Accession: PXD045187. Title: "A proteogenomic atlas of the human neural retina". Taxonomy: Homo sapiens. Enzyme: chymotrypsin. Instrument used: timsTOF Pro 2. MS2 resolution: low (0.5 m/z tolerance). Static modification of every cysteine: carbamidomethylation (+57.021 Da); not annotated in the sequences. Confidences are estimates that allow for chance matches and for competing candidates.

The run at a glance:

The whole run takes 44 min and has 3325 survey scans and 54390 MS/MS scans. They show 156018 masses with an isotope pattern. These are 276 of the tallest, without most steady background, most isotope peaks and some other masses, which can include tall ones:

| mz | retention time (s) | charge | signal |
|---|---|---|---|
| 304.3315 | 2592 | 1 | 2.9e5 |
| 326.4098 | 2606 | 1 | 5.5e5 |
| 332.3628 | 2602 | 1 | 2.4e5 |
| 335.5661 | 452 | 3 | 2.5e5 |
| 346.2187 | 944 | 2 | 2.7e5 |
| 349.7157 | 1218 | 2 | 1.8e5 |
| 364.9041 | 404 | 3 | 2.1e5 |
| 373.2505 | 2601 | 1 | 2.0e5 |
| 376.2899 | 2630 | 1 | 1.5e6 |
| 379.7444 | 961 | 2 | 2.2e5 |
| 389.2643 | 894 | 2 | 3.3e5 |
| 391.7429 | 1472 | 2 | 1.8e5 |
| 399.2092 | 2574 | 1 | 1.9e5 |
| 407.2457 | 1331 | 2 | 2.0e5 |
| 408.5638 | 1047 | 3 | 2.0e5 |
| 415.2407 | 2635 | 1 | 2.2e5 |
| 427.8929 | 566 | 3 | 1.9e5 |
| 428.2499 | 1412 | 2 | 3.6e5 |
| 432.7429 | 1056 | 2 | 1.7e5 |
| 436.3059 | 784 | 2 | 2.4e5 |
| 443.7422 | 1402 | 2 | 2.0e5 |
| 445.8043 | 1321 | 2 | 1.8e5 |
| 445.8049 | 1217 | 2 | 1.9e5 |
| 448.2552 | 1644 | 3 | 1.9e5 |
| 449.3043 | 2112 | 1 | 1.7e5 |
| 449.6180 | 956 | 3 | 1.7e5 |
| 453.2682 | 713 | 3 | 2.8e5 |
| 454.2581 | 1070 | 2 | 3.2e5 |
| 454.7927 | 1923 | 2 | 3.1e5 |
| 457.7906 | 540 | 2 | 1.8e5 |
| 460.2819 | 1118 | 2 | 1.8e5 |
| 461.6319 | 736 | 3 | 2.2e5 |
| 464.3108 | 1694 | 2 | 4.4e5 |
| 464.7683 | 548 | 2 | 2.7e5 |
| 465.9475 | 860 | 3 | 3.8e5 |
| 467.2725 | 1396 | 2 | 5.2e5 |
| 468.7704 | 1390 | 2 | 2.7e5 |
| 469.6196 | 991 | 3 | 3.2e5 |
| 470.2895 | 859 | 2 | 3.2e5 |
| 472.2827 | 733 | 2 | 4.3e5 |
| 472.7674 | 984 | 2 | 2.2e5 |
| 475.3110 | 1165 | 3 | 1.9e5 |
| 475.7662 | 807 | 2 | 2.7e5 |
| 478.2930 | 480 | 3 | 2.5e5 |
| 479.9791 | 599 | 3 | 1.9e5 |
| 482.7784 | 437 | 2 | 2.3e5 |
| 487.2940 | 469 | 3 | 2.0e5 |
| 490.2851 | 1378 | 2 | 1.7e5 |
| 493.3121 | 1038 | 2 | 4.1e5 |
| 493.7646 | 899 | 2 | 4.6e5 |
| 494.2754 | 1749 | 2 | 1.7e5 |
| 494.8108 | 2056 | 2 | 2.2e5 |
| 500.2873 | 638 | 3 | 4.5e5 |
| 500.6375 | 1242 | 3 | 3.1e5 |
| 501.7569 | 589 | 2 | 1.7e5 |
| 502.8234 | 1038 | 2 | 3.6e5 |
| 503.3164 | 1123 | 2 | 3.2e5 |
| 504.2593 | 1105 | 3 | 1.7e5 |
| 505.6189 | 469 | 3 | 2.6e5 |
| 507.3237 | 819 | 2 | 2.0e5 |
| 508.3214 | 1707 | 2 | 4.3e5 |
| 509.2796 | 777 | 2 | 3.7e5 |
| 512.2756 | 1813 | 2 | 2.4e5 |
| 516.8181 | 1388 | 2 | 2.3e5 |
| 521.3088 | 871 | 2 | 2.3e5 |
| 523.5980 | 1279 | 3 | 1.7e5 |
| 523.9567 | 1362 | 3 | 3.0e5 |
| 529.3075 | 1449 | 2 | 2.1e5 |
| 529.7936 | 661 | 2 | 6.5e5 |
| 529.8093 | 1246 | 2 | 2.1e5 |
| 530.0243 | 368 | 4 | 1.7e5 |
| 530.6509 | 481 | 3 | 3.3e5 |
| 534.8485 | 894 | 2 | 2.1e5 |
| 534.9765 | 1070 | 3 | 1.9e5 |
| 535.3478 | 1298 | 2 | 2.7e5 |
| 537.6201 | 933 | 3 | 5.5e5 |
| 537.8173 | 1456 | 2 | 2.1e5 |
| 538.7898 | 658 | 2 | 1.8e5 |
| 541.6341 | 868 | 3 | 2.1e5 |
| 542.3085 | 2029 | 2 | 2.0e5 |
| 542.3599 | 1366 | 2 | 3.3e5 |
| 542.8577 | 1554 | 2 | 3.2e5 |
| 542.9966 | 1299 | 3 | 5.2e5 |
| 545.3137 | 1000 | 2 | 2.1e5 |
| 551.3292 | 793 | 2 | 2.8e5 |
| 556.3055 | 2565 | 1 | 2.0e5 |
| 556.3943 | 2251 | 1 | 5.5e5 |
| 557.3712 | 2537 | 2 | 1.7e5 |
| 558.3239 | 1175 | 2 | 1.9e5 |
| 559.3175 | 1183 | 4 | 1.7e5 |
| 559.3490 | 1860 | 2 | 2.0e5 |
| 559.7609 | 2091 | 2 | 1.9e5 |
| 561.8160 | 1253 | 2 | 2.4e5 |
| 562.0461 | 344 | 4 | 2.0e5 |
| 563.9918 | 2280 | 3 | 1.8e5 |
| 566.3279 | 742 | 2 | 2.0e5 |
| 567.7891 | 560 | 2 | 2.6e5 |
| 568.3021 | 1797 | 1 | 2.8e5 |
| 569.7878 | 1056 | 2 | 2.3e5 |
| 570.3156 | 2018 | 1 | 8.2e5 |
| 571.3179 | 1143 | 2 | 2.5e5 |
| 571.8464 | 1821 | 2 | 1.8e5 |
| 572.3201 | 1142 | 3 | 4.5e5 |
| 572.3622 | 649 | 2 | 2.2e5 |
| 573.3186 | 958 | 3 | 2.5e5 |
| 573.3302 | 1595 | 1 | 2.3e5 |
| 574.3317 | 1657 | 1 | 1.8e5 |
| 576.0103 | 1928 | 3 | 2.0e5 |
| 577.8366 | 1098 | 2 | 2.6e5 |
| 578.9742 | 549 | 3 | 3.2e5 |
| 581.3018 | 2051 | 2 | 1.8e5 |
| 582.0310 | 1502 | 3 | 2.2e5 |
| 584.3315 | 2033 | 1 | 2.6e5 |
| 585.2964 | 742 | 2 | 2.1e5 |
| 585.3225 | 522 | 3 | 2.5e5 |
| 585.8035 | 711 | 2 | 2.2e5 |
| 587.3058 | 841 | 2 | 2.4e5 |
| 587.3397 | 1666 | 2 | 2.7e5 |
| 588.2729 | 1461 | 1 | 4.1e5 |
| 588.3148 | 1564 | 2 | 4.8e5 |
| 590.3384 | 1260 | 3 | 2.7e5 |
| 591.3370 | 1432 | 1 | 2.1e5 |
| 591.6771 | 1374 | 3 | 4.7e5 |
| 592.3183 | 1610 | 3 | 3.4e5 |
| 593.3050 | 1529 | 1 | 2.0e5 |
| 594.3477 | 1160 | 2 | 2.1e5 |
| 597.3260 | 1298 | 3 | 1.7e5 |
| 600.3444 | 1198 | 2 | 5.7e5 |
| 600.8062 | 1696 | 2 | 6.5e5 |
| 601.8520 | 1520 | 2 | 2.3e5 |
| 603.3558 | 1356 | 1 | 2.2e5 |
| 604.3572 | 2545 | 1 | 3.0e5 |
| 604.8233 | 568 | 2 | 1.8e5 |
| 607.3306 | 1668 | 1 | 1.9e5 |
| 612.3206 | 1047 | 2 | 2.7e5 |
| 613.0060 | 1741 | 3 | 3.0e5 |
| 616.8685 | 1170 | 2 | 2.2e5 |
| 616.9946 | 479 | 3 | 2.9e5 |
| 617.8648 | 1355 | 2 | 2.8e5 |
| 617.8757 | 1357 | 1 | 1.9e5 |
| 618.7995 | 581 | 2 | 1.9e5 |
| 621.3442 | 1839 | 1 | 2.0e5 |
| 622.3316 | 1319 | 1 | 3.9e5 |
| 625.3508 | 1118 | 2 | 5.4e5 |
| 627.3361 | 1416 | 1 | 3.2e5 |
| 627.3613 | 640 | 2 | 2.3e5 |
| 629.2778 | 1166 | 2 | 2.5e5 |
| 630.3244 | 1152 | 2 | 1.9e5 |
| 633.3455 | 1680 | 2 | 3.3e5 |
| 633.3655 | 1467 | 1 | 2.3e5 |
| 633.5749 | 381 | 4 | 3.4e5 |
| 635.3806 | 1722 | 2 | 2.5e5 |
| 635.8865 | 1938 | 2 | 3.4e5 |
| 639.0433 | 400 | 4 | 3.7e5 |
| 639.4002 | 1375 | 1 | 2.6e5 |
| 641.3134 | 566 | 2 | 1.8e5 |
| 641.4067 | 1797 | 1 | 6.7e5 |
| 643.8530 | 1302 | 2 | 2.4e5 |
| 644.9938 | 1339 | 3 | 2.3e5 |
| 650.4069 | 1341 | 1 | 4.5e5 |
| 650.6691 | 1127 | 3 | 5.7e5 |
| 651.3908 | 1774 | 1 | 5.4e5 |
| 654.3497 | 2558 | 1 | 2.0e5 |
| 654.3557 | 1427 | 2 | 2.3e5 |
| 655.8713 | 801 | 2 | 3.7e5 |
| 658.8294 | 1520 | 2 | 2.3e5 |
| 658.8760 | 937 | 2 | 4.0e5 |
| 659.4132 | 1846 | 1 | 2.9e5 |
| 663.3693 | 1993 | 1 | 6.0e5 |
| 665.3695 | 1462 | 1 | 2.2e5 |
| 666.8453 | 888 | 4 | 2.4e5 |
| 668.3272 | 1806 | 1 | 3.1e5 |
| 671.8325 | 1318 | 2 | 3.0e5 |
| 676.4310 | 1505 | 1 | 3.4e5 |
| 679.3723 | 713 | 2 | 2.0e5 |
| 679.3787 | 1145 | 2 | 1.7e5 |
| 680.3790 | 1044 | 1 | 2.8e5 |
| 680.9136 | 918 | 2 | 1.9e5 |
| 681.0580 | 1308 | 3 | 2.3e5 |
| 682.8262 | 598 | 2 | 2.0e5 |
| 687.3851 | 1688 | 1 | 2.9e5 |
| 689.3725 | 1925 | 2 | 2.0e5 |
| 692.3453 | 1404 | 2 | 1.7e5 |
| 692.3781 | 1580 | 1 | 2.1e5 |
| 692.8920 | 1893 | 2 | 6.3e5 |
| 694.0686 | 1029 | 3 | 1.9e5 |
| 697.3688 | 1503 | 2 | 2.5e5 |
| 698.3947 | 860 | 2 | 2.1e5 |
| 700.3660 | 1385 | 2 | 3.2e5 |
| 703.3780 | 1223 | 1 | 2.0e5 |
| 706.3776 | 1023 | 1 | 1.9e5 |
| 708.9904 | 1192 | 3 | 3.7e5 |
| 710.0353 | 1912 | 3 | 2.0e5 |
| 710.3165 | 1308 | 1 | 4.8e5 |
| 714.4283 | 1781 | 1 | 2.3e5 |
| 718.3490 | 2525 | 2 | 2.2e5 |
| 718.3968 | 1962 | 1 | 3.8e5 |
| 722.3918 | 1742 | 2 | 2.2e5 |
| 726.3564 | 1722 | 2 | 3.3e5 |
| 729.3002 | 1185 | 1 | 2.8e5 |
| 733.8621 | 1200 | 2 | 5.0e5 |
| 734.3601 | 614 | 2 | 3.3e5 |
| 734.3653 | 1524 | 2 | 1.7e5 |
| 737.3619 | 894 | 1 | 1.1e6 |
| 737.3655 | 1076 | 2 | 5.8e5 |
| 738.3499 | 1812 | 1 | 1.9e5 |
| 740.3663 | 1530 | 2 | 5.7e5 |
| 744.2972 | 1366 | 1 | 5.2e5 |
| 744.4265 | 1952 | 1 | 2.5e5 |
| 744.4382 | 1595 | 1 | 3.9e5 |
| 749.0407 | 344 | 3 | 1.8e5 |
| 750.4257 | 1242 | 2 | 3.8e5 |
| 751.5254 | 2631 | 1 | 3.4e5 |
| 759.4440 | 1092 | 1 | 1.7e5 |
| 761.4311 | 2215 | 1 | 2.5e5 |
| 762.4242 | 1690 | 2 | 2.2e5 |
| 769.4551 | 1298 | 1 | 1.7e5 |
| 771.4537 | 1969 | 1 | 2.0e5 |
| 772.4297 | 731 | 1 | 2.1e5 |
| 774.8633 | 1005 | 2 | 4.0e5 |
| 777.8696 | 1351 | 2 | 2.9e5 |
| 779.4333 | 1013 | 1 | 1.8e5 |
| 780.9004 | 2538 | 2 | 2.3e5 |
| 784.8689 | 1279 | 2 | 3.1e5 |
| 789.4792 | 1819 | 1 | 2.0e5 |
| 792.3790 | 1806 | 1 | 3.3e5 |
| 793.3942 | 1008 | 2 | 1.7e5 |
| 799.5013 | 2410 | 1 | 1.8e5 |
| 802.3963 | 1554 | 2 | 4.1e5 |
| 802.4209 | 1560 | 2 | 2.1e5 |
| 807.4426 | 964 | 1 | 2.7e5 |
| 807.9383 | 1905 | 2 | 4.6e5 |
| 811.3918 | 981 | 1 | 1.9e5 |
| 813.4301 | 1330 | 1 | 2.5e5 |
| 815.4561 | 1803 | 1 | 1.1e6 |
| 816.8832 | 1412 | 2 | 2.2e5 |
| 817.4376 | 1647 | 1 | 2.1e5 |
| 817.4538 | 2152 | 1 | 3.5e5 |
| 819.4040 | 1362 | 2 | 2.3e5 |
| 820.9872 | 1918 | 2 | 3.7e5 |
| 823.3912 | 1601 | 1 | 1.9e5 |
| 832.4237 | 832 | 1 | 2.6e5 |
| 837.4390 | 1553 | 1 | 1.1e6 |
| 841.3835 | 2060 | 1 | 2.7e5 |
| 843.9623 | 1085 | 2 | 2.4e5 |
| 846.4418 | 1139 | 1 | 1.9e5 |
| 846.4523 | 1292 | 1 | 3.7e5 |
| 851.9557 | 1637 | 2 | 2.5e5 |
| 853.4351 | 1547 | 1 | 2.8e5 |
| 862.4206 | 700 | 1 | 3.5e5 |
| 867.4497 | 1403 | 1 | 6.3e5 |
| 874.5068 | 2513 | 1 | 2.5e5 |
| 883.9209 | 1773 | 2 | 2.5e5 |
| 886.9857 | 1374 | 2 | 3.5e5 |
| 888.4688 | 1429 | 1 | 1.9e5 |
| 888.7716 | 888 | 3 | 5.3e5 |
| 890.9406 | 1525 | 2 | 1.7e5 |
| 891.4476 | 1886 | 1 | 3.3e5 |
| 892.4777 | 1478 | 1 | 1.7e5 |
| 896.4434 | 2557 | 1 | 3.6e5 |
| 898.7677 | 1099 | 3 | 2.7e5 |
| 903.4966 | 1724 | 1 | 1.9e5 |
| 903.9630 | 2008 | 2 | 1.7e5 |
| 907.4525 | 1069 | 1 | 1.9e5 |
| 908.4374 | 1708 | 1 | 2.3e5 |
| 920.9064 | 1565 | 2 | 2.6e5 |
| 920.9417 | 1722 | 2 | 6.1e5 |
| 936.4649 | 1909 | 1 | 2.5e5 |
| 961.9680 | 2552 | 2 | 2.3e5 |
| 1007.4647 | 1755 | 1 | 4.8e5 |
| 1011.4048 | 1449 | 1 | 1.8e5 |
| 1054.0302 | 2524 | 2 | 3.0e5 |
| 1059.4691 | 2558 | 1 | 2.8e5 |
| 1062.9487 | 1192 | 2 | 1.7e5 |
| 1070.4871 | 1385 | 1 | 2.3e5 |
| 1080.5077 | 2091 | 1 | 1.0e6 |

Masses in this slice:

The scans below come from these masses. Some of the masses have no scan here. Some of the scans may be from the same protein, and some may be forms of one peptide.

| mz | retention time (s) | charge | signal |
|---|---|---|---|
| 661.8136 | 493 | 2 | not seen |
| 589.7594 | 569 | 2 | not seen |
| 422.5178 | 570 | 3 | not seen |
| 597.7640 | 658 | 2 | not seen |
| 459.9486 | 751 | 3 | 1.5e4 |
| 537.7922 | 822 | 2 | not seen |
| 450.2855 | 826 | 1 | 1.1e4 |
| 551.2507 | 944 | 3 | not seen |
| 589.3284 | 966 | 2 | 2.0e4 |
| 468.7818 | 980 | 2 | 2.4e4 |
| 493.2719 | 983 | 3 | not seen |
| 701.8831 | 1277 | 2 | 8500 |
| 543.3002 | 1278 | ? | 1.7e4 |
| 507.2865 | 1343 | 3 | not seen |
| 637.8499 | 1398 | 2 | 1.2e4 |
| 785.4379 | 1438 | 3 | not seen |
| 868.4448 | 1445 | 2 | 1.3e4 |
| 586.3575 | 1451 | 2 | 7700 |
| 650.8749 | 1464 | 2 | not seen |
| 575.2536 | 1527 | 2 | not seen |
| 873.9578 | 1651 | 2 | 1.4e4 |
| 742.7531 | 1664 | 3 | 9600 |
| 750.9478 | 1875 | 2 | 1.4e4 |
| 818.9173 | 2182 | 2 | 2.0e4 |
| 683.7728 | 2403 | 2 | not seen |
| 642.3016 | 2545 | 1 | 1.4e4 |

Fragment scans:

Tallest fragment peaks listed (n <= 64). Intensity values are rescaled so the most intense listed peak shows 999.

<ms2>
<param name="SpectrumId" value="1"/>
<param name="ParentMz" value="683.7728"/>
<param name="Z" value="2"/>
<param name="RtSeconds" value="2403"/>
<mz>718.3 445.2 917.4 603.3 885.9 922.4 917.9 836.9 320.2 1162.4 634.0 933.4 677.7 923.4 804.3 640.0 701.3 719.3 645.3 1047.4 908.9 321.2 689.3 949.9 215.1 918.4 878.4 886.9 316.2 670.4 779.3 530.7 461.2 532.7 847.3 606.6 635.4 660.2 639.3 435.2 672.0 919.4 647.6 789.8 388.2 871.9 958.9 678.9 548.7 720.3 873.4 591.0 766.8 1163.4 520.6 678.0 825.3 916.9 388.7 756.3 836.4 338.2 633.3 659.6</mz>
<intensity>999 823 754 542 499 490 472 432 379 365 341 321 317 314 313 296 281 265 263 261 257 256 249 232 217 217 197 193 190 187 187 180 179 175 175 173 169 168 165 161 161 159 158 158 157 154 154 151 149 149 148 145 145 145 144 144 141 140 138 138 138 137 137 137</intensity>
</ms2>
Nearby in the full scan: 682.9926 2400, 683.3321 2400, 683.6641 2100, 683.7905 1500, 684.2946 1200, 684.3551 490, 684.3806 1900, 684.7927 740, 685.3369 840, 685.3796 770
Candidate sequences:
* SIEDPFDQDDW | 99%
From: Alpha-enolase (ENO1, P06733) (or a close relative)
Assigned peaks: y2 (320.2), y3 (435.2), b4 (445.2), y5-H2O (660.2), b6 (689.3), b7 (804.3), y6 (825.3), y7 (922.4), y7 13C (923.4), b9 (1047.4), b10 (1162.4), b10 13C (1163.4)

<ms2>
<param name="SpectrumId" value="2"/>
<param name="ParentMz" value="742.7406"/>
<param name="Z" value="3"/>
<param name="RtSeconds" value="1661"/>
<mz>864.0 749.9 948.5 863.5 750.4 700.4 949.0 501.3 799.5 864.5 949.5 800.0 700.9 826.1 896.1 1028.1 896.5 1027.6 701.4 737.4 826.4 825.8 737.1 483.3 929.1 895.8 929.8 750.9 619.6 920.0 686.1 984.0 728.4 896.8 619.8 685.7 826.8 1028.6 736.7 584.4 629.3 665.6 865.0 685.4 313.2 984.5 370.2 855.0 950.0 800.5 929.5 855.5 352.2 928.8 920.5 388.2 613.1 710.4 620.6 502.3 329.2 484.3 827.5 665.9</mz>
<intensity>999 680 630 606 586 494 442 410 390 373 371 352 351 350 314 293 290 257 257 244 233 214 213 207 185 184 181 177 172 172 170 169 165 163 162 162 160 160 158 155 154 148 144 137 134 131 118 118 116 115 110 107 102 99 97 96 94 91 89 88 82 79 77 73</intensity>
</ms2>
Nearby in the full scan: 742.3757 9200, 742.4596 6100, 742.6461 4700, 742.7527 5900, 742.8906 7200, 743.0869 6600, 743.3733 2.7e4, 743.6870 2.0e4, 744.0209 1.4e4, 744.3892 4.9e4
Candidate sequences:
* TASAGIQVVGDDLTVTNPKRIA | 90%
From: Alpha-enolase (ENO1, P06733)
Assigned peaks: b4-H2O (313.2), b5-H2O (370.2), b5 (388.2), b6-H2O (483.3), b6-H2O 13C (484.3), b6 (501.3), b6 13C (502.3), y5 (584.4), b7 (629.3), y13++ (700.4), b8-H2O (710.4), b8 (728.4), p-H2O+++ (737.1), y14++ (749.9), y7 (799.5), y16++ (863.5), y17++ (920.0), y18++ (948.5), y19++ (984.0), y20++ (1027.6)

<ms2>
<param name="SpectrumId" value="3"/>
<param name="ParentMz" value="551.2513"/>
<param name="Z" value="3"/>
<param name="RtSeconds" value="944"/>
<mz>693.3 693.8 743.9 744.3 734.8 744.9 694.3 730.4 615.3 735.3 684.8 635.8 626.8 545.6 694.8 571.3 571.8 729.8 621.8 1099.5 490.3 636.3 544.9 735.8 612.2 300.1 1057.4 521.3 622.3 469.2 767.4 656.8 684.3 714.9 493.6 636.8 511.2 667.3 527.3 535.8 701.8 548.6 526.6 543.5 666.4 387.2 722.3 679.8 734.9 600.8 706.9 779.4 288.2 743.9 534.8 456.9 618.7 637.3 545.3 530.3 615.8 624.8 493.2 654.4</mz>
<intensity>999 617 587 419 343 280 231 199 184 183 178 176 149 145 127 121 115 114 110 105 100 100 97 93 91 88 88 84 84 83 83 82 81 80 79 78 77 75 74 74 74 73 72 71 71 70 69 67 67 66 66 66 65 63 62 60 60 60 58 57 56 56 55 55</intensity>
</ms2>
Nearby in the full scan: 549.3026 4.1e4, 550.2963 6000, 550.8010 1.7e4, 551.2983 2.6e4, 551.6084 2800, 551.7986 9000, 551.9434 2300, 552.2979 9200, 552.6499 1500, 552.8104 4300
Candidate sequences:
* GVMVSHRSGETEDTF | 99%
From: Alpha-enolase (ENO1, P06733) (or a close relative)
Assigned peaks: b3 (288.2), b4 (387.2), y4 (511.2), p-H2O+++ (545.6), b11++ (571.3), y5 (612.2), b12-H2O++ (626.8), b12++ (635.8), b13-H2O++ (684.3), b13++ (693.3), b14-H2O++ (734.8), b14++ (743.9), b7 (767.4)

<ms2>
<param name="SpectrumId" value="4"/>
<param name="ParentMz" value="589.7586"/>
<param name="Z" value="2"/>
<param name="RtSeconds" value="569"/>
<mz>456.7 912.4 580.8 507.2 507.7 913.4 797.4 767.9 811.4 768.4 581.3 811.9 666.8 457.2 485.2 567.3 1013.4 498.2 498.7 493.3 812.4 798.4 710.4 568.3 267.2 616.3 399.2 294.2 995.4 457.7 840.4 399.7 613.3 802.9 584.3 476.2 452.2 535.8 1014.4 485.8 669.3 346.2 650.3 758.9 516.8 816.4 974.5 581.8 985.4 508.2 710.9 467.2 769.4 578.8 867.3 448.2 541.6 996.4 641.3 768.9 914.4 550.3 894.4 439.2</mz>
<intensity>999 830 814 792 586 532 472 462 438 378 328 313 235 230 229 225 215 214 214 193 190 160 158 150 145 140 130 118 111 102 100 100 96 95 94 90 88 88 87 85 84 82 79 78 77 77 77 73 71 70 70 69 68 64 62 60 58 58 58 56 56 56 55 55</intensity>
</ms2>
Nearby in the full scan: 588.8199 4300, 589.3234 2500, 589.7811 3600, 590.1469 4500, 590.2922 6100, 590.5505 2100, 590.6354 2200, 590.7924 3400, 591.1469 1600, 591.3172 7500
Compared with scan 3, the neutral mass is about 473.23 Da lighter. Shifted by that mass, divided by the ion's charge: that scan's b7 to 294.2 (b2 here), b12++ to 399.2 (b7++ here), b13++ to 456.7 (b8++ here), b14++ to 507.2 (b9++ here).
Candidate sequences:
* HRSGETEDTF | 99%
From: Alpha-enolase (ENO1, P06733) (or a close relative)
Assigned peaks: y2 (267.2), b2 (294.2), b7++ (399.2), b8++ (456.7), y4-H2O (493.3), b9++ (507.2), b5-NH3 (550.3), b5 (567.3), p-H2O++ (580.8), b6-H2O (650.3), b7 (797.4), y7 (798.4), y8-H2O (867.3), b8-H2O (894.4), b8 (912.4), b8 13C (913.4), a9 (985.4), b9-H2O (995.4), b9 (1013.4), b9 13C (1014.4)

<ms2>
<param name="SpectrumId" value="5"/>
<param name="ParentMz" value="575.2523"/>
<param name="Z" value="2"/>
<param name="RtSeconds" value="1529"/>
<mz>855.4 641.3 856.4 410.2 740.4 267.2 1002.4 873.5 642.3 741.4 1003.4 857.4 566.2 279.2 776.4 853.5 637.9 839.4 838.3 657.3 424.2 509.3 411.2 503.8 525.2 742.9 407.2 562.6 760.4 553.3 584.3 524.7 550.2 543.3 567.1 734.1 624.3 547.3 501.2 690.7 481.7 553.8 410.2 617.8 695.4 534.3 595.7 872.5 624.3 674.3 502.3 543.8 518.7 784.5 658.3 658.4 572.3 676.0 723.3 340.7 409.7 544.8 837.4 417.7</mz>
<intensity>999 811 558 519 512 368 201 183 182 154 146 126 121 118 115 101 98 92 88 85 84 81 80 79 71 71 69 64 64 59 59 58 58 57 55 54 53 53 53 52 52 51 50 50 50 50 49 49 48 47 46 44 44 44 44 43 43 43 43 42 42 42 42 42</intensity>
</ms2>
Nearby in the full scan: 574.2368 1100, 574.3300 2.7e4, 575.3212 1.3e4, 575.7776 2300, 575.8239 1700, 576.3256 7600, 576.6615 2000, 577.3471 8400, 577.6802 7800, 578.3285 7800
Candidate sequences:
* FFDVGCNKY | 99%
From: Transcriptional regulator protein Pur-beta (PURB, Q96QR8)
Assigned peaks: a2 (267.2), y3-NH3 (407.2), b3 (410.2), y3 (424.2), b4 (509.3), y4 (584.3), y5-NH3 (624.3), y5 (641.3), y5 13C (642.3), y6-NH3 (723.3), y6 (740.4), y6 13C (741.4), y7-H2O (837.4), y7-NH3 (838.3), y7 (855.4), y7 13C (856.4), y8 (1002.4), y8 13C (1003.4)

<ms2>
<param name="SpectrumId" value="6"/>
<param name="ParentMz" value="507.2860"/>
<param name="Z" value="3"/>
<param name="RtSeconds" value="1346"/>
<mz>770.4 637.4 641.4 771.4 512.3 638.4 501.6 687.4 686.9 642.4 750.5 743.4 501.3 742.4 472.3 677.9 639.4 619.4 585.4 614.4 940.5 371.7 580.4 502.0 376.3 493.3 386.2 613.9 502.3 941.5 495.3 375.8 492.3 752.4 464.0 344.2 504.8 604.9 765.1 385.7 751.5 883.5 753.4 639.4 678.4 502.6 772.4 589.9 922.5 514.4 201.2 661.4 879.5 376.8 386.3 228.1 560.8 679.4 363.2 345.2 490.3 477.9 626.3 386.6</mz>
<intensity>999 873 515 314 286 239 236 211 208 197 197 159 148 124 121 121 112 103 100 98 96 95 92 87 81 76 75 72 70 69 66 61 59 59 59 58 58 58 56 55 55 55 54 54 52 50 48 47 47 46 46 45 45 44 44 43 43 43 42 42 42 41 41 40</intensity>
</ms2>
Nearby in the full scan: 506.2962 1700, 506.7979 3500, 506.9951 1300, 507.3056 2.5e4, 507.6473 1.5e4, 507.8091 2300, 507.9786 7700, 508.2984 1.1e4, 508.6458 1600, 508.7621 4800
Candidate sequences:
* LRIEEELGSKAKF | 99%
From: Alpha-enolase (ENO1, P06733)
Assigned peaks: y7++ (375.8), b6++ (385.7), y4 (493.3), b4-NH3 (495.3), p-H2O+++ (501.6), y9++ (504.8), b4 (512.3), b9++ (514.4), y5 (580.4), b11++ (613.9), y6-H2O (619.4), y6 (637.4), y6 13C (638.4), b5 (641.4), b5 13C (642.4), b12++ (677.9), y7 (750.5), y7 13C (751.5), b6-H2O (752.4), b6 (770.4), b6 13C (771.4), y8 (879.5), b7 (883.5), b8-H2O (922.5), b8 (940.5), b8 13C (941.5)

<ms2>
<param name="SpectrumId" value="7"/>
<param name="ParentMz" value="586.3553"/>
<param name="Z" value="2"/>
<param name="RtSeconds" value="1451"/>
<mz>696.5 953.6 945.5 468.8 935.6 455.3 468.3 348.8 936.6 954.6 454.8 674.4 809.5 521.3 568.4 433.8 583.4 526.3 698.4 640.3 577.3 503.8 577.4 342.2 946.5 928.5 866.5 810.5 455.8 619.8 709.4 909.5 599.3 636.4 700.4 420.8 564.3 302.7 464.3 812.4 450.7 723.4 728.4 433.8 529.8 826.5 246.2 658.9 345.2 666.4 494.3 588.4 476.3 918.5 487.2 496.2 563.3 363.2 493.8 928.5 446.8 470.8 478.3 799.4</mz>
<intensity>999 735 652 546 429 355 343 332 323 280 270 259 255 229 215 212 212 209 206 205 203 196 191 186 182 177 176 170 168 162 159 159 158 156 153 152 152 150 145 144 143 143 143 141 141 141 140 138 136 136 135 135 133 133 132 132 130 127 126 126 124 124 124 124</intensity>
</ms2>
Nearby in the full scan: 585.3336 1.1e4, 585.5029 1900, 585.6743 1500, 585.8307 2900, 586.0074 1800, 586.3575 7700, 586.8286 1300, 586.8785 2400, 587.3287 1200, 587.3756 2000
Candidate sequences:
* LLKVNQIGSVT | 99%
From: Alpha-enolase (ENO1, P06733) (or a close relative)
Assigned peaks: y4-H2O (345.2), b6++ (348.8), y4 (363.2), y5 (476.3), b5 (568.4), p-H2O++ (577.3), b6 (696.5), y7-H2O (700.4), y8-H2O (799.4), b7 (809.5), b7 13C (810.5), b8 (866.5), y9-NH3 (928.5), b9-H2O (935.6), b9-H2O 13C (936.6), y9 (945.5), y9 13C (946.5), b9 (953.6), b9 13C (954.6)

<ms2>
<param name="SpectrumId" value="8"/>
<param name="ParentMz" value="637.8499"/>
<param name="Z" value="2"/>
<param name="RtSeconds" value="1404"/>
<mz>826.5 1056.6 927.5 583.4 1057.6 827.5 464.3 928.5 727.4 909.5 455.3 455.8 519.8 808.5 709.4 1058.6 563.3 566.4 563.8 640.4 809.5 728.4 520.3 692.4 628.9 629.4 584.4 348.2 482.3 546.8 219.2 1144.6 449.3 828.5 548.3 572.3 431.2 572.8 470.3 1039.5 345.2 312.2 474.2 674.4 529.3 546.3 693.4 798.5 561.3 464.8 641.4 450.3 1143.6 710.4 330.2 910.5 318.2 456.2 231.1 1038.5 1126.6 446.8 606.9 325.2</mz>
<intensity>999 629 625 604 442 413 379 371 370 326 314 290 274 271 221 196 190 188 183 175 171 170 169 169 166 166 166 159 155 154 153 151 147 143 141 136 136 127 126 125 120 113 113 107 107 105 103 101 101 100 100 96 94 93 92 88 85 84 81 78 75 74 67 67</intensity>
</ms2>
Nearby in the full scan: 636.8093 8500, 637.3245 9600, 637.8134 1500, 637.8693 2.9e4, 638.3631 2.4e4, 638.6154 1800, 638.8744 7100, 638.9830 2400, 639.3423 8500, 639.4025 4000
Candidate sequences:
* KVNQIGSVTESL | 50%
* KVNQIGSVTESI | 50%
From: Alpha-enolase (ENO1, P06733) (or a close relative)
Assigned peaks under the best match: y2 (219.2), b3-NH3 (325.2), y3-H2O (330.2), y3 (348.2), y4-H2O (431.2), y4 (449.3), b9++ (464.3), b4 (470.3), y5 (548.3), b5-NH3 (566.4), b5 (583.4), b5 13C (584.4), p-H2O++ (628.9), b6 (640.4), y7-H2O (674.4), y7 (692.4), b7-H2O (709.4), b7 (727.4), b7 13C (728.4), a8 (798.5), b8-H2O (808.5), b8 (826.5), b8 13C (827.5), b9-H2O (909.5), b9 (927.5), b9 13C (928.5), b10-H2O (1038.5), b10-NH3 (1039.5), b10 (1056.6), b10 13C (1057.6), b11-NH3 (1126.6), b11 (1143.6)

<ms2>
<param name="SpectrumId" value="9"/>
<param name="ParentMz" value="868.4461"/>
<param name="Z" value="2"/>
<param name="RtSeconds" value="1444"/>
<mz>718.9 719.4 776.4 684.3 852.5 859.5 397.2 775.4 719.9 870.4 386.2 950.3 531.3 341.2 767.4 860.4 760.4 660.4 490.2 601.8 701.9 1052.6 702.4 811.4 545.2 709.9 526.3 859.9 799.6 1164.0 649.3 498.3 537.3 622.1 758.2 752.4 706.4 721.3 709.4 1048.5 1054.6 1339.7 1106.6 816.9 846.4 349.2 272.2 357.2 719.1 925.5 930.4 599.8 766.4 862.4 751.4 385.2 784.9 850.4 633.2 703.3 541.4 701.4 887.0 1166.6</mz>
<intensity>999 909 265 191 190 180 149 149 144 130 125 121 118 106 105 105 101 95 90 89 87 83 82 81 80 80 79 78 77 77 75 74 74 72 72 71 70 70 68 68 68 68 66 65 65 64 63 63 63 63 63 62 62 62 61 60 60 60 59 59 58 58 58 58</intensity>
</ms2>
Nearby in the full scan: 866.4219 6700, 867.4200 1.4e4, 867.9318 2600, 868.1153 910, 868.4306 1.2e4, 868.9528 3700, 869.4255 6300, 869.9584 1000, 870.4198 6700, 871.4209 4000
Candidate sequences:
* GELPEGTSITVDSKRF | 99%
From: Transcriptional regulator protein Pur-beta (PURB, Q96QR8)
Assigned peaks: a3 (272.2), b4 (397.2), a5 (498.3), b5 (526.3), y4 (537.3), b7 (684.3), y13++ (718.9), y6 (751.4), y14++ (775.4), y7 (852.5), p-H2O++ (859.5), y9 (1052.6), y12 (1339.7)

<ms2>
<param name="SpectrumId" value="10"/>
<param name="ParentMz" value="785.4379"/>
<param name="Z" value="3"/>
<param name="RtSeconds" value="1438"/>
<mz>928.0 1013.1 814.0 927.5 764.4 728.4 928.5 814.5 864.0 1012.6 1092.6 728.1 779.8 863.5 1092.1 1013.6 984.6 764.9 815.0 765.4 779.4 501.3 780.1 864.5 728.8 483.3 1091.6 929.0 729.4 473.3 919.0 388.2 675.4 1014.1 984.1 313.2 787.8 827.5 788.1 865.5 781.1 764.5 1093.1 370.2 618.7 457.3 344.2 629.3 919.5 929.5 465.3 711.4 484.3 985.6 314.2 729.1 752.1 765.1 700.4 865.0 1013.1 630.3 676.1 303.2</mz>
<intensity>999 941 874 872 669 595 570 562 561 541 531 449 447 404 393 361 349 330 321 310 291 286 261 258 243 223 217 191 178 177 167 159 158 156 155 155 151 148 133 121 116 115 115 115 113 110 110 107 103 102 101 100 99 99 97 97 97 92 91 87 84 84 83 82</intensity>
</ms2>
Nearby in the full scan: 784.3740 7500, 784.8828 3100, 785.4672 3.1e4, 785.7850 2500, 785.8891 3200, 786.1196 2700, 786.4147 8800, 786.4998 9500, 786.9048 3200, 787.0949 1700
Relative to scan 2, this peptide measures about 128.09 Da heavier. Shared peaks include that scan's b5, b6, b7 and b8. Shifted by that mass, divided by the ion's charge: that scan's y13++ to 764.4 (y14++ here), y14++ to 814.0 (y15++ here), y16++ to 928.0 (y17++ here), y20++ to 1092.1 (y21++ here).
Candidate sequences:
* TASAGIQVVGDDLTVTNPKRIAK | 90%
From: Alpha-enolase (ENO1, P06733)
Assigned peaks: b4-H2O or y3-H2O (313.2), b5-H2O (370.2), b5 (388.2), b6-H2O (483.3), b6-H2O 13C (484.3), b6 (501.3), b7 (629.3), b8-NH3 (711.4), b8 (728.4), y22+++ (752.1), y14++ (764.4), p-H2O+++ (779.8), y15++ (814.0), b9 (827.5), y16++ (863.5), y17++ (928.0), y18++ (984.6), y19++ or b20++ (1012.6), y21++ (1092.1)

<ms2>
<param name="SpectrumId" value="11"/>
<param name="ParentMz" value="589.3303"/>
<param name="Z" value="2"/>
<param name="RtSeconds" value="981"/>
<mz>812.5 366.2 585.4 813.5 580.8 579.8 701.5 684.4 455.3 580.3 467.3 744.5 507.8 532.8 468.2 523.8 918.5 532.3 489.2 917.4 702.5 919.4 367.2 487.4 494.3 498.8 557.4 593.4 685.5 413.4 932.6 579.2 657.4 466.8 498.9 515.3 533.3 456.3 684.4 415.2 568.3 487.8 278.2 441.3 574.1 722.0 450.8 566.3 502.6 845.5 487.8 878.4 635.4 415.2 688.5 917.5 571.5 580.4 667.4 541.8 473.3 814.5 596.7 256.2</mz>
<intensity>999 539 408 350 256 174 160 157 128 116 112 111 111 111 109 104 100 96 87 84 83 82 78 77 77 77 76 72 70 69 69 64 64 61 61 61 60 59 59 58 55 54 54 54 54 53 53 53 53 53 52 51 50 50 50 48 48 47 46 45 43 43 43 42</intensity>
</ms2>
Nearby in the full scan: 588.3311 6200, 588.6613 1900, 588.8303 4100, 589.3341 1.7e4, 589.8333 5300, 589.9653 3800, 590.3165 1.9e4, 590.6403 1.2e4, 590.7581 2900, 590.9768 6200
Candidate sequences:
* LRVSEVKPSY | 99%
From: Transcriptional regulator protein Pur-beta (PURB, Q96QR8)
Assigned peaks: y3 (366.2), y3 13C (367.2), y4 (494.3), y9-H2O++ (523.8), y9++ (532.8), a5 (557.4), b5-NH3 (568.3), p-H2O++ (580.3), b5 (585.4), y5 (593.4), b6-NH3 (667.4), b6 (684.4), b7 (812.5), b7 13C (813.5)

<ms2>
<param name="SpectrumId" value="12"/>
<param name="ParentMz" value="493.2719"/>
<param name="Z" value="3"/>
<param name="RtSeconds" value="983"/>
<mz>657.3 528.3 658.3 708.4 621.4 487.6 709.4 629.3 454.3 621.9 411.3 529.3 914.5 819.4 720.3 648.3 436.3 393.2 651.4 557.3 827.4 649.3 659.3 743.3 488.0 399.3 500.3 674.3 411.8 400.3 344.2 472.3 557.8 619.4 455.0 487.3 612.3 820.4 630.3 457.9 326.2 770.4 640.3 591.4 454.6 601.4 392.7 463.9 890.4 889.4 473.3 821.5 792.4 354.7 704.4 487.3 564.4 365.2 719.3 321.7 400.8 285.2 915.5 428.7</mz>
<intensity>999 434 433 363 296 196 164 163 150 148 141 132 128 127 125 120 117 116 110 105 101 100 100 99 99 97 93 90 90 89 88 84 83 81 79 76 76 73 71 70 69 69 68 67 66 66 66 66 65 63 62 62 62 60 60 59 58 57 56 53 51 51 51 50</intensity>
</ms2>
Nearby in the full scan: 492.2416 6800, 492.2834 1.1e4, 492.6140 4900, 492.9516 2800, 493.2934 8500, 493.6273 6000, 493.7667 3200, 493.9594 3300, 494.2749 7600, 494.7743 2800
Candidate sequences:
* RIEEELGSKAKFA | 99%
From: Alpha-enolase (ENO1, P06733)
Assigned peaks: y6++ (326.2), y7++ (354.7), y3 (365.2), b3 (399.3), y8++ (411.3), y4 (436.3), p-H2O+++ (487.6), a4 (500.3), b4 (528.3), b4 13C (529.3), b10++ (557.3), y5 (564.4), b11++ (621.4), a5 (629.3), b5-NH3 (640.3), y6 (651.4), b5 (657.3), b5 13C (658.3), y7 (708.4), y7 13C (709.4), b6 (770.4), b7 (827.4), b8 (914.5), b8 13C (915.5)

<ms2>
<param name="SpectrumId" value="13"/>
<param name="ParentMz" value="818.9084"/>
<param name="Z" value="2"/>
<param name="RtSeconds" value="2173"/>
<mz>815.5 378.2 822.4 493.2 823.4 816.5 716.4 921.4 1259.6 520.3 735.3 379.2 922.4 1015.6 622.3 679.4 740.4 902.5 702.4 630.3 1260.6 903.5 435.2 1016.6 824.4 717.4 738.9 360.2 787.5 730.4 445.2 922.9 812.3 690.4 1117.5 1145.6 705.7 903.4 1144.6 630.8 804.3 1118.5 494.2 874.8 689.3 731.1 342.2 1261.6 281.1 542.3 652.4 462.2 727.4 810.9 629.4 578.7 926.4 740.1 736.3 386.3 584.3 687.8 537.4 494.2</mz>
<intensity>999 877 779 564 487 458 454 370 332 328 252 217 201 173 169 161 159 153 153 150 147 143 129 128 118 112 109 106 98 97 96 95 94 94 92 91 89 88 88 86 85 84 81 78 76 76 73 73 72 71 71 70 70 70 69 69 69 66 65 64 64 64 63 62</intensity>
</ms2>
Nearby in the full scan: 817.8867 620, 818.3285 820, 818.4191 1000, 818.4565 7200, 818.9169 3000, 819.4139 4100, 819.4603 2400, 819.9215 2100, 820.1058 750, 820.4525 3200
Candidate sequences:
* IKDYPVVSIEDPFD | 99%
From: Alpha-enolase (ENO1, P06733)
Assigned peaks: y2 (281.1), y3-H2O (360.2), y3 (378.2), y3 13C (379.2), y4 (493.2), y4 13C (494.2), b4 (520.3), y5 (622.3), b11++ (630.3), b6 (716.4), b6 13C (717.4), y6 (735.3), y6 13C (736.3), a7 (787.5), y7-H2O (804.3), b7 (815.5), b7 13C (816.5), y7 (822.4), y7 13C (823.4), b8 (902.5), y8 (921.4), y8 13C (922.4), b9 (1015.6), b9 13C (1016.6), y10 (1117.5), b10 (1144.6), b11 (1259.6), b11 13C (1260.6)

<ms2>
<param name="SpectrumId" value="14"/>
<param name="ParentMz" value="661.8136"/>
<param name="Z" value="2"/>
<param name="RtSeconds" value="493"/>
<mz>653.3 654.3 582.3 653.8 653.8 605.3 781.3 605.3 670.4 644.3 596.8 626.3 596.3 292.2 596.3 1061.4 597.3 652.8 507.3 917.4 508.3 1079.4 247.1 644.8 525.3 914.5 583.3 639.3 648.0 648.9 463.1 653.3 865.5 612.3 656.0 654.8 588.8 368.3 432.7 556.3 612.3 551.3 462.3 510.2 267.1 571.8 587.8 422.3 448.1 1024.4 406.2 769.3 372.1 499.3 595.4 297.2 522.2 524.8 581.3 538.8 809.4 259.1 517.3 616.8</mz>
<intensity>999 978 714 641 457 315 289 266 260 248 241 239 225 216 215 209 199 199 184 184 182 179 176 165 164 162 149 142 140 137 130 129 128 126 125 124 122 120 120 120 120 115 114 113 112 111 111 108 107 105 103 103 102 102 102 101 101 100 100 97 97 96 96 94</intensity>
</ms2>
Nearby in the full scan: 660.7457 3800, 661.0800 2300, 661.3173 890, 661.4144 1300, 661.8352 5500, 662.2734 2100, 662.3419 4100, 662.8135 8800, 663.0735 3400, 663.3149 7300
Candidate sequences:
* KAVNEKSCNCL | 99%
From: Alpha-enolase (ENO1, P06733)
Assigned peaks: y2 (292.2), y3 (406.2), b5-NH3 (525.3), p-H2O++ (652.8), y5 (653.3), p-NH3++ (653.8), b6 (670.4), y6 (781.3), b8 (917.4), y8 (1024.4)

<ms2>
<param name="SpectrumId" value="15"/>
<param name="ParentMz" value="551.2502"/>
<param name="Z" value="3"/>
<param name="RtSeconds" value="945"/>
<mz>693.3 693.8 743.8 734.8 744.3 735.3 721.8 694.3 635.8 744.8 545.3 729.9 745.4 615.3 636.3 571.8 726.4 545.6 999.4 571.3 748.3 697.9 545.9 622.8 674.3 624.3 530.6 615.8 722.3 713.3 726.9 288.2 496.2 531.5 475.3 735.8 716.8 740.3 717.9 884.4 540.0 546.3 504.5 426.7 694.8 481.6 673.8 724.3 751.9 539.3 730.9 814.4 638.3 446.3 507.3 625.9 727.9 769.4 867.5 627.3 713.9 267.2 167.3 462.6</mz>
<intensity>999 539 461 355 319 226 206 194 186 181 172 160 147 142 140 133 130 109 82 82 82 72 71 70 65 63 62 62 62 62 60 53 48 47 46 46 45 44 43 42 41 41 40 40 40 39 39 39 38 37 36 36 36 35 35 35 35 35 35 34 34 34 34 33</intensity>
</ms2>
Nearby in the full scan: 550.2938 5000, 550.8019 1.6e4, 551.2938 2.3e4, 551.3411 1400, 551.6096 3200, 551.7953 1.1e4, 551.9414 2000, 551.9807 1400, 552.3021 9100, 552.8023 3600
The same precursor as scan 3 and at about the same time. The peaks in common include that scan's b3, b11++, b12++, b13++ and b14++.
Candidate sequences:
* GVMVSHRSGETEDTF | 90%
From: Alpha-enolase (ENO1, P06733) (or a close relative)
Assigned peaks: y2 (267.2), b3 (288.2), p-H2O+++ (545.3), b11++ (571.3), b12++ (635.8), b13++ (693.3), b14-H2O++ (734.8), b14++ (743.8), y13++ (748.3)

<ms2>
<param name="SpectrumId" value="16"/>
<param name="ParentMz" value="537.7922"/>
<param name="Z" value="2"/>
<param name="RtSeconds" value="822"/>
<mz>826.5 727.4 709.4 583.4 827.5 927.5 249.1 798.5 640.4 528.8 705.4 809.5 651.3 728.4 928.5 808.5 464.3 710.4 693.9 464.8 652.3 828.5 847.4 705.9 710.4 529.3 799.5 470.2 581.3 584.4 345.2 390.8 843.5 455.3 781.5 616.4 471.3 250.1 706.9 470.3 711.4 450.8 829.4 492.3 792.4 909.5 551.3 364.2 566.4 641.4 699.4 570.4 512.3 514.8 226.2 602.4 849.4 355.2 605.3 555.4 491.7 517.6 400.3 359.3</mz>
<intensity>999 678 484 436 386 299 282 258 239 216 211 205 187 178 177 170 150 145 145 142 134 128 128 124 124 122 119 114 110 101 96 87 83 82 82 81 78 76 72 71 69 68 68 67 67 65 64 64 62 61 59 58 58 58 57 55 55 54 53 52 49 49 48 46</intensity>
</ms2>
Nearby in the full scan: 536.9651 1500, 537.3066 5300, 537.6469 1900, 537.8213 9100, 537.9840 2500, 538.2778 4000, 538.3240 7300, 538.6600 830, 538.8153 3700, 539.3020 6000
Candidate sequences:
* KVNQIGSVTE | 99%
From: Alpha-enolase (ENO1, P06733) (or a close relative)
Assigned peaks: y2 (249.1), b9++ (464.3), b4 (470.2), y5 (492.3), p-H2O++ (528.8), a5 (555.4), b5-NH3 (566.4), b5 (583.4), b5 13C (584.4), y6 (605.3), b6 (640.4), b6 13C (641.4), a7 (699.4), b7-H2O (709.4), b7 (727.4), b7 13C (728.4), a8 (798.5), b8-H2O (808.5), b8-NH3 (809.5), b8 (826.5), b8 13C (827.5), y8 (847.4), b9-H2O (909.5), b9 (927.5)

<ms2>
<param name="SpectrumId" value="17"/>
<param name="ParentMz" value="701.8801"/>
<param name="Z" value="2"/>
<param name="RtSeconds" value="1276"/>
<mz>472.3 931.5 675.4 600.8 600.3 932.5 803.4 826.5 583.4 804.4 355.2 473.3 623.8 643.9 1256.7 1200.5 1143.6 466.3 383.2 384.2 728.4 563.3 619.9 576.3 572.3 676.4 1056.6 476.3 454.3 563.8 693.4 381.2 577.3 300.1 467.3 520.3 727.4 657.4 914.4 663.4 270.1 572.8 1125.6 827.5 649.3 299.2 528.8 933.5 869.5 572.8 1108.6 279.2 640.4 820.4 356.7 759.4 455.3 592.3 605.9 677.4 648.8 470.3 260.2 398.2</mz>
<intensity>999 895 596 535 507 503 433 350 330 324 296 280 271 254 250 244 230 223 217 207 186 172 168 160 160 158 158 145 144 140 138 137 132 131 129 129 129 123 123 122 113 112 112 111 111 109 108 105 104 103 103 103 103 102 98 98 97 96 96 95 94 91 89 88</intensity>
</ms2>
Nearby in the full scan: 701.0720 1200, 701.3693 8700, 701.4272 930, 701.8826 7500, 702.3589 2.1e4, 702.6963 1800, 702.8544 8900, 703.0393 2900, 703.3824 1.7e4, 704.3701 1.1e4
Candidate sequences:
* KVNQIGSVTESIQ | 50%
* KVNQIGSVTESLQ | 50%
From: Alpha-enolase (ENO1, P06733) (or a close relative)
Assigned peaks under the best match: y2 (260.2), b4 (470.3), y4 (476.3), b5 (583.4), b6 (640.4), b7 (727.4), y8-NH3 (803.4), y8 (820.4), b8 (826.5), b8 13C (827.5), b10 (1056.6), b11-H2O (1125.6), b11 (1143.6), b12 (1256.7)

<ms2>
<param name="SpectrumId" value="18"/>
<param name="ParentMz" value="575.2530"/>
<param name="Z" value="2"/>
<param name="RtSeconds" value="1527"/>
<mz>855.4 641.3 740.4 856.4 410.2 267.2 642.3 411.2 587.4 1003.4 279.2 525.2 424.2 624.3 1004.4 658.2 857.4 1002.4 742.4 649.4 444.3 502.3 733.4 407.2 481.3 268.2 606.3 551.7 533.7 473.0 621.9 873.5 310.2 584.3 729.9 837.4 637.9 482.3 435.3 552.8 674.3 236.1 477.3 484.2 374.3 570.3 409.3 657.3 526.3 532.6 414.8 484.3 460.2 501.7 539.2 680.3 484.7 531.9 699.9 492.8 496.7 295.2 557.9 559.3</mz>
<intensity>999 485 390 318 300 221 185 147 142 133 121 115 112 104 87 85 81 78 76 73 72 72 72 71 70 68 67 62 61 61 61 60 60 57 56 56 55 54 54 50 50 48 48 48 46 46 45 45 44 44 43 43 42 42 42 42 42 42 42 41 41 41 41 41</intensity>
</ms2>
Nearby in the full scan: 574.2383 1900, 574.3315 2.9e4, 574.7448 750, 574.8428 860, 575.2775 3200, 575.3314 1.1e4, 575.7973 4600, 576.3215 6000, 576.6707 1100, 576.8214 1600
The same precursor as scan 5 and at about the same time. Recurring here: scan 5's b3, y3, y4, y5, y6, y7 and y8.
Candidate sequences:
* FFDVGCNKY | 99%
From: Transcriptional regulator protein Pur-beta (PURB, Q96QR8)
Assigned peaks: a2 (267.2), b2 (295.2), y2 (310.2), y3-NH3 (407.2), b3 (410.2), y3 (424.2), a4 (481.3), y8++ (501.7), y4 (584.3), y5-NH3 (624.3), y5 (641.3), y5 13C (642.3), y6 (740.4), y7-H2O (837.4), y7 (855.4), y7 13C (856.4), y8 (1002.4)

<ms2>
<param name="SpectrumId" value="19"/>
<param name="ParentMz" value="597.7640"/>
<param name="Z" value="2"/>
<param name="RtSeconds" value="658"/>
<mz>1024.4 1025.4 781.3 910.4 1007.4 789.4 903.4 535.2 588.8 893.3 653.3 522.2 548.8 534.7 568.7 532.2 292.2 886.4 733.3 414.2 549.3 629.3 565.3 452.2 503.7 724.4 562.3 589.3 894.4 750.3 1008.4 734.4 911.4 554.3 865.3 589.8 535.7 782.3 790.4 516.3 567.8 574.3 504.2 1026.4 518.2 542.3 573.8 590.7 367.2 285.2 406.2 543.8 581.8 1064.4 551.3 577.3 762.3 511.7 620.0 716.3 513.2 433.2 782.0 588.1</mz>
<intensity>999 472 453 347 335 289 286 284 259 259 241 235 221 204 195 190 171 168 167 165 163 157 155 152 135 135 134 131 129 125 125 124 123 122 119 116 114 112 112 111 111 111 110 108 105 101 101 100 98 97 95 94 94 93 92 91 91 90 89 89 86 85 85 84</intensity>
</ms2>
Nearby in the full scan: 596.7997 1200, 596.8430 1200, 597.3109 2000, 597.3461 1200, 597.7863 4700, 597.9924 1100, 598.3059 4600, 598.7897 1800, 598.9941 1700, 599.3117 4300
Relative to scan 14, this peptide measures about 128.10 Da lighter. Recurring here: that scan's y2, y3, y5, y6 and y8. Shifted by that mass: that scan's b6 to 542.3 (b5 here), b8 to 789.4 (b7 here).
Candidate sequences:
* AVNEKSCNCL | 99%
From: Alpha-enolase (ENO1, P06733)
Assigned peaks: b3 (285.2), y2 (292.2), y3 (406.2), b4 (414.2), b5 (542.3), y9++ (562.3), p-H2O++ (588.8), b6 (629.3), y5 (653.3), y6 (781.3), b7 (789.4), b7 13C (790.4), b8-NH3 (886.4), y7-NH3 (893.3), y7-NH3 13C (894.4), b8 (903.4), y7 (910.4), y7 13C (911.4), y8-NH3 (1007.4), y8-NH3 13C (1008.4), y8 (1024.4), y8 13C (1025.4)

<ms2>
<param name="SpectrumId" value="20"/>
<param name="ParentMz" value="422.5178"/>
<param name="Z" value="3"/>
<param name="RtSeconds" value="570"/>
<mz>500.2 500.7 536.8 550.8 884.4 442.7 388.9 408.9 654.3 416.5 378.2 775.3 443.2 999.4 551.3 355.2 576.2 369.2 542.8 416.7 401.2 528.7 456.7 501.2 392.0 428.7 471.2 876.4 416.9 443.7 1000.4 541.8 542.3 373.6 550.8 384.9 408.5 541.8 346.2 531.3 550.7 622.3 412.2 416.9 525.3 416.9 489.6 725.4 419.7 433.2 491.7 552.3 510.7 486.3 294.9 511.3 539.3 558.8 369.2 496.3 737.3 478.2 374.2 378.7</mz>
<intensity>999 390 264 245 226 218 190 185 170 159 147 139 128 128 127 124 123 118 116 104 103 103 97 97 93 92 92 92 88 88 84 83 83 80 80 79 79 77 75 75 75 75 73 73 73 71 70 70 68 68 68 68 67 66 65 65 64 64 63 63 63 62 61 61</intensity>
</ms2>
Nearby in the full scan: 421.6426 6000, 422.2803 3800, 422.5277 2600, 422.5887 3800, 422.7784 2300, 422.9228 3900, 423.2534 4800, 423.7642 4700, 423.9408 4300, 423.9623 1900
Compared with scan 4, this peptide measures about 87.03 Da heavier. Shifted by that mass, divided by the ion's charge: scan 4's b5 to 654.3 (b6 here), b7 to 884.4 (b8 here), b7++ to 442.7 (b8++ here), b8 to 999.4 (b9 here), b8++ to 500.2 (b9++ here).
Candidate sequences:
* SHRSGETEDTF | 99%
From: Alpha-enolase (ENO1, P06733) (or a close relative)
Assigned peaks: b7-H2O++ (369.2), b7++ (378.2), p-H2O+++ (416.5), b8++ (442.7), b9++ (500.2), y4 (511.3), b5 (525.3), b10-H2O++ (541.8), b10++ (550.8), b6 (654.3), b7-H2O (737.3), b8 (884.4), b9 (999.4), b9 13C (1000.4)

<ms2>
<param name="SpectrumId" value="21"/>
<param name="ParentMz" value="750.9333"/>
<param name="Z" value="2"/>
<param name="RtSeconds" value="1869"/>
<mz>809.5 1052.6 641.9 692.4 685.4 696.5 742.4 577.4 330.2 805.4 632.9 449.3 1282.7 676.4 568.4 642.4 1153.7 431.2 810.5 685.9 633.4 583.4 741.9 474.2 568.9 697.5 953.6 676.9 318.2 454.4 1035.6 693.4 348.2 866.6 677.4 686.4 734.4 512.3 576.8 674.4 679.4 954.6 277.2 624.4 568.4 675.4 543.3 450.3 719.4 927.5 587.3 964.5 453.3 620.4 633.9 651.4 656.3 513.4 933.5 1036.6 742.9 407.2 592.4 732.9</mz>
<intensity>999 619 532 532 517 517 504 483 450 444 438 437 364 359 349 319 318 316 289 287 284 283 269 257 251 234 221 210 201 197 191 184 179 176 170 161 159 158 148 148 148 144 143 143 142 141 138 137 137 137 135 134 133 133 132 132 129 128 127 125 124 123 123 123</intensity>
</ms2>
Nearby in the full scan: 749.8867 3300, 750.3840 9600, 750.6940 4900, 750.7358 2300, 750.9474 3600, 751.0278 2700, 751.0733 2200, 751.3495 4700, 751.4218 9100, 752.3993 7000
Candidate sequences:
* LLKVNQIGSVTESL | 50%
* LLKVNQIGSVTESI | 50%
From: Alpha-enolase (ENO1, P06733) (or a close relative)
Assigned peaks under the best match: y3-H2O (330.2), y3 (348.2), y4-H2O (431.2), y4 (449.3), y4 13C (450.3), b4 (454.4), b5 (568.4), b11++ (577.4), b12++ (641.9), y7-H2O (674.4), b6-NH3 (679.4), b13++ or y13-H2O++ (685.4), y7 (692.4), y7 13C (693.4), b6 (696.5), b6 13C (697.5), p-H2O++ (741.9), y8 (805.4), b7 (809.5), b7 13C (810.5), b8 (866.6), y9 (933.5), b9 (953.6), b9 13C (954.6), b10-NH3 (1035.6), b10-NH3 13C (1036.6), b10 (1052.6), b11 (1153.7), b12 (1282.7)

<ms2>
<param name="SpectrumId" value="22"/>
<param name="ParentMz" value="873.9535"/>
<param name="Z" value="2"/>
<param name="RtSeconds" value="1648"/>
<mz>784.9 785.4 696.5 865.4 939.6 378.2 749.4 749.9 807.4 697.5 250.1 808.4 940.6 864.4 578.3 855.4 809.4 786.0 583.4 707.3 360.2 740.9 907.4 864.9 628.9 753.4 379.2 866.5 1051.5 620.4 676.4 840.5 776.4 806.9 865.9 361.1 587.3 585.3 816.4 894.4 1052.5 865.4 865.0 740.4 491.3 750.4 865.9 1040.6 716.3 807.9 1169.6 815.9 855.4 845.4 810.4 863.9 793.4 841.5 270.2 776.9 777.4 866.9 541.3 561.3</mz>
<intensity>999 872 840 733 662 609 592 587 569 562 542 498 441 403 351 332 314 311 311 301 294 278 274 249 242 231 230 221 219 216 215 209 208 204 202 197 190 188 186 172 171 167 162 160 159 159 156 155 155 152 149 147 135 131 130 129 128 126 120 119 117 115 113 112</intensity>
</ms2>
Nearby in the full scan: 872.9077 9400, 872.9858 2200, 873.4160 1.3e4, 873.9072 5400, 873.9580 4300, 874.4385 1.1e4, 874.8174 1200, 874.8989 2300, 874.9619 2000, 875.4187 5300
Candidate sequences:
* LKVNQIGSVTESIQAC | 50%
* LKVNQIGSVTESLQAC | 50%
From: Alpha-enolase (ENO1, P06733) (or a close relative)
Assigned peaks under the best match: y2 (250.1), y3-H2O (360.2), y3 (378.2), y4 (491.3), y5-NH3 (561.3), y5 (578.3), b5 (583.4), b11++ (585.3), b12++ (628.9), b6 (696.5), y6 (707.3), b14++ (749.4), b7 (753.4), b15++ (784.9), b8 (840.5), b8 13C (841.5), p-H2O++ (865.4), y8 (907.4), b9 (939.6), b9 13C (940.6), b10 (1040.6), y10 (1051.5), y10 13C (1052.5), b11 (1169.6)

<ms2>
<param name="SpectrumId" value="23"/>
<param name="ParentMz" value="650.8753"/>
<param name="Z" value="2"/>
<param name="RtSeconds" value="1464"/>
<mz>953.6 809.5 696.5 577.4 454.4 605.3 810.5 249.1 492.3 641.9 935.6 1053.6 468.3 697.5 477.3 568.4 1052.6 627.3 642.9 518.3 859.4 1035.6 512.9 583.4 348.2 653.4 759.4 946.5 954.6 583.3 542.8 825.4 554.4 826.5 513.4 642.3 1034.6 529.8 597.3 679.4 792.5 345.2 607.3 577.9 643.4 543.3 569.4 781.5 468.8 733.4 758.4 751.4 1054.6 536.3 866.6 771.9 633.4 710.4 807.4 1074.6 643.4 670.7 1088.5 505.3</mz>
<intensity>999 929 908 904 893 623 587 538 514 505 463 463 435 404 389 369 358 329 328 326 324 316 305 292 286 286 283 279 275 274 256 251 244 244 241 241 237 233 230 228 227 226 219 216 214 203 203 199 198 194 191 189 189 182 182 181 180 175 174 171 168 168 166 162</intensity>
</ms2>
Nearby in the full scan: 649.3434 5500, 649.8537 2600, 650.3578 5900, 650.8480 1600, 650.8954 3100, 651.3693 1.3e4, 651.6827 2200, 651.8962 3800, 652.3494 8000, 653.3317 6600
Against scan 7, this peptide measures about 129.04 Da heavier. Shared peaks include that scan's b5, b6, b7, b8 and b9. Moved by the same mass: scan 7's y4 to 492.3 (y5 here), y5 to 605.3 (y6 here), y9 to 1074.6 (y10 here).
Candidate sequences:
* LLKVNQIGSVTE | 99%
From: Alpha-enolase (ENO1, P06733) (or a close relative)
Assigned peaks: y2 (249.1), y3 (348.2), b4 (454.4), b9++ (477.3), y5 (492.3), b5 (568.4), b11++ (577.4), y6 (605.3), p-H2O++ (641.9), b6-NH3 (679.4), b6 (696.5), b6 13C (697.5), y7 (733.4), a7 (781.5), b7-NH3 (792.5), b7 (809.5), b7 13C (810.5), b8 (866.6), b9-H2O (935.6), y9 (946.5), b9 (953.6), b9 13C (954.6), b10-H2O (1034.6), b10 (1052.6), y10 (1074.6)

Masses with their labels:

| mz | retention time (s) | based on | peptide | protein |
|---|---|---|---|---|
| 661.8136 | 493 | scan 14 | KAVNEKSCNCL | ENO1 |
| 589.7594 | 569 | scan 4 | HRSGETEDTF | ENO1 (or a close relative) |
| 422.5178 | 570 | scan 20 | SHRSGETEDTF | ENO1 (or a close relative) |
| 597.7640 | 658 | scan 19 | AVNEKSCNCL | ENO1 |
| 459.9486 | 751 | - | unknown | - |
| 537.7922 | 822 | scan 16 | KVNQIGSVTE | ENO1 (or a close relative) |
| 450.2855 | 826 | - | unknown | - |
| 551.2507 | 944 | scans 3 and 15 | GVMVSHRSGETEDTF | ENO1 (or a close relative) |
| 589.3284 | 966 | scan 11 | LRVSEVKPSY | PURB |
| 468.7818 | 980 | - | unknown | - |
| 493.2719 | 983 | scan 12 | RIEEELGSKAKFA | ENO1 |
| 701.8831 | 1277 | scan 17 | KVNQIGSVTESIQ (I or L uncertain) | ENO1 (or a close relative) |
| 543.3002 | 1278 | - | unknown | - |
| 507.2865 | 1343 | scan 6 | LRIEEELGSKAKF | ENO1 |
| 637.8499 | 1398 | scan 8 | KVNQIGSVTESL (I or L uncertain) | ENO1 (or a close relative) |
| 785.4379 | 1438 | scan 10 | TASAGIQVVGDDLTVTNPKRIAK | ENO1 |
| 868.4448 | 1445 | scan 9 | GELPEGTSITVDSKRF | PURB |
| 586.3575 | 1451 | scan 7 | LLKVNQIGSVT | ENO1 (or a close relative) |
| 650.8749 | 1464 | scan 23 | LLKVNQIGSVTE | ENO1 (or a close relative) |
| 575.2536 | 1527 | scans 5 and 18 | FFDVGCNKY | PURB |
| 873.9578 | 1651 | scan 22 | LKVNQIGSVTESIQAC (I or L uncertain) | ENO1 (or a close relative) |
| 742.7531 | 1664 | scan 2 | TASAGIQVVGDDLTVTNPKRIA | ENO1 |
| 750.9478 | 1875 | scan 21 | LLKVNQIGSVTESL (I or L uncertain) | ENO1 (or a close relative) |
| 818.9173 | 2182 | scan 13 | IKDYPVVSIEDPFD | ENO1 |
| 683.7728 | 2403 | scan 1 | SIEDPFDQDDW | ENO1 (or a close relative) |
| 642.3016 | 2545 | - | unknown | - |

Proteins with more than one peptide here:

- Scans 1, 2, 3, 4, 6, 7, 8, 10, 12, 13, 14, 15, 16, 17, 19, 20, 21, 22 and 23: 18 peptides of Alpha-enolase (ENO1, P06733). These scans cover residues 284-301, 308-357, 366-380 and 411-424 of its 434 residues. 11 of the peptides could also come from a close relative.
- Scans 5, 9, 11 and 18: 3 peptides of Transcriptional regulator protein Pur-beta (PURB, Q96QR8). These scans cover residues 217-241 and 245-254 of its 312 residues.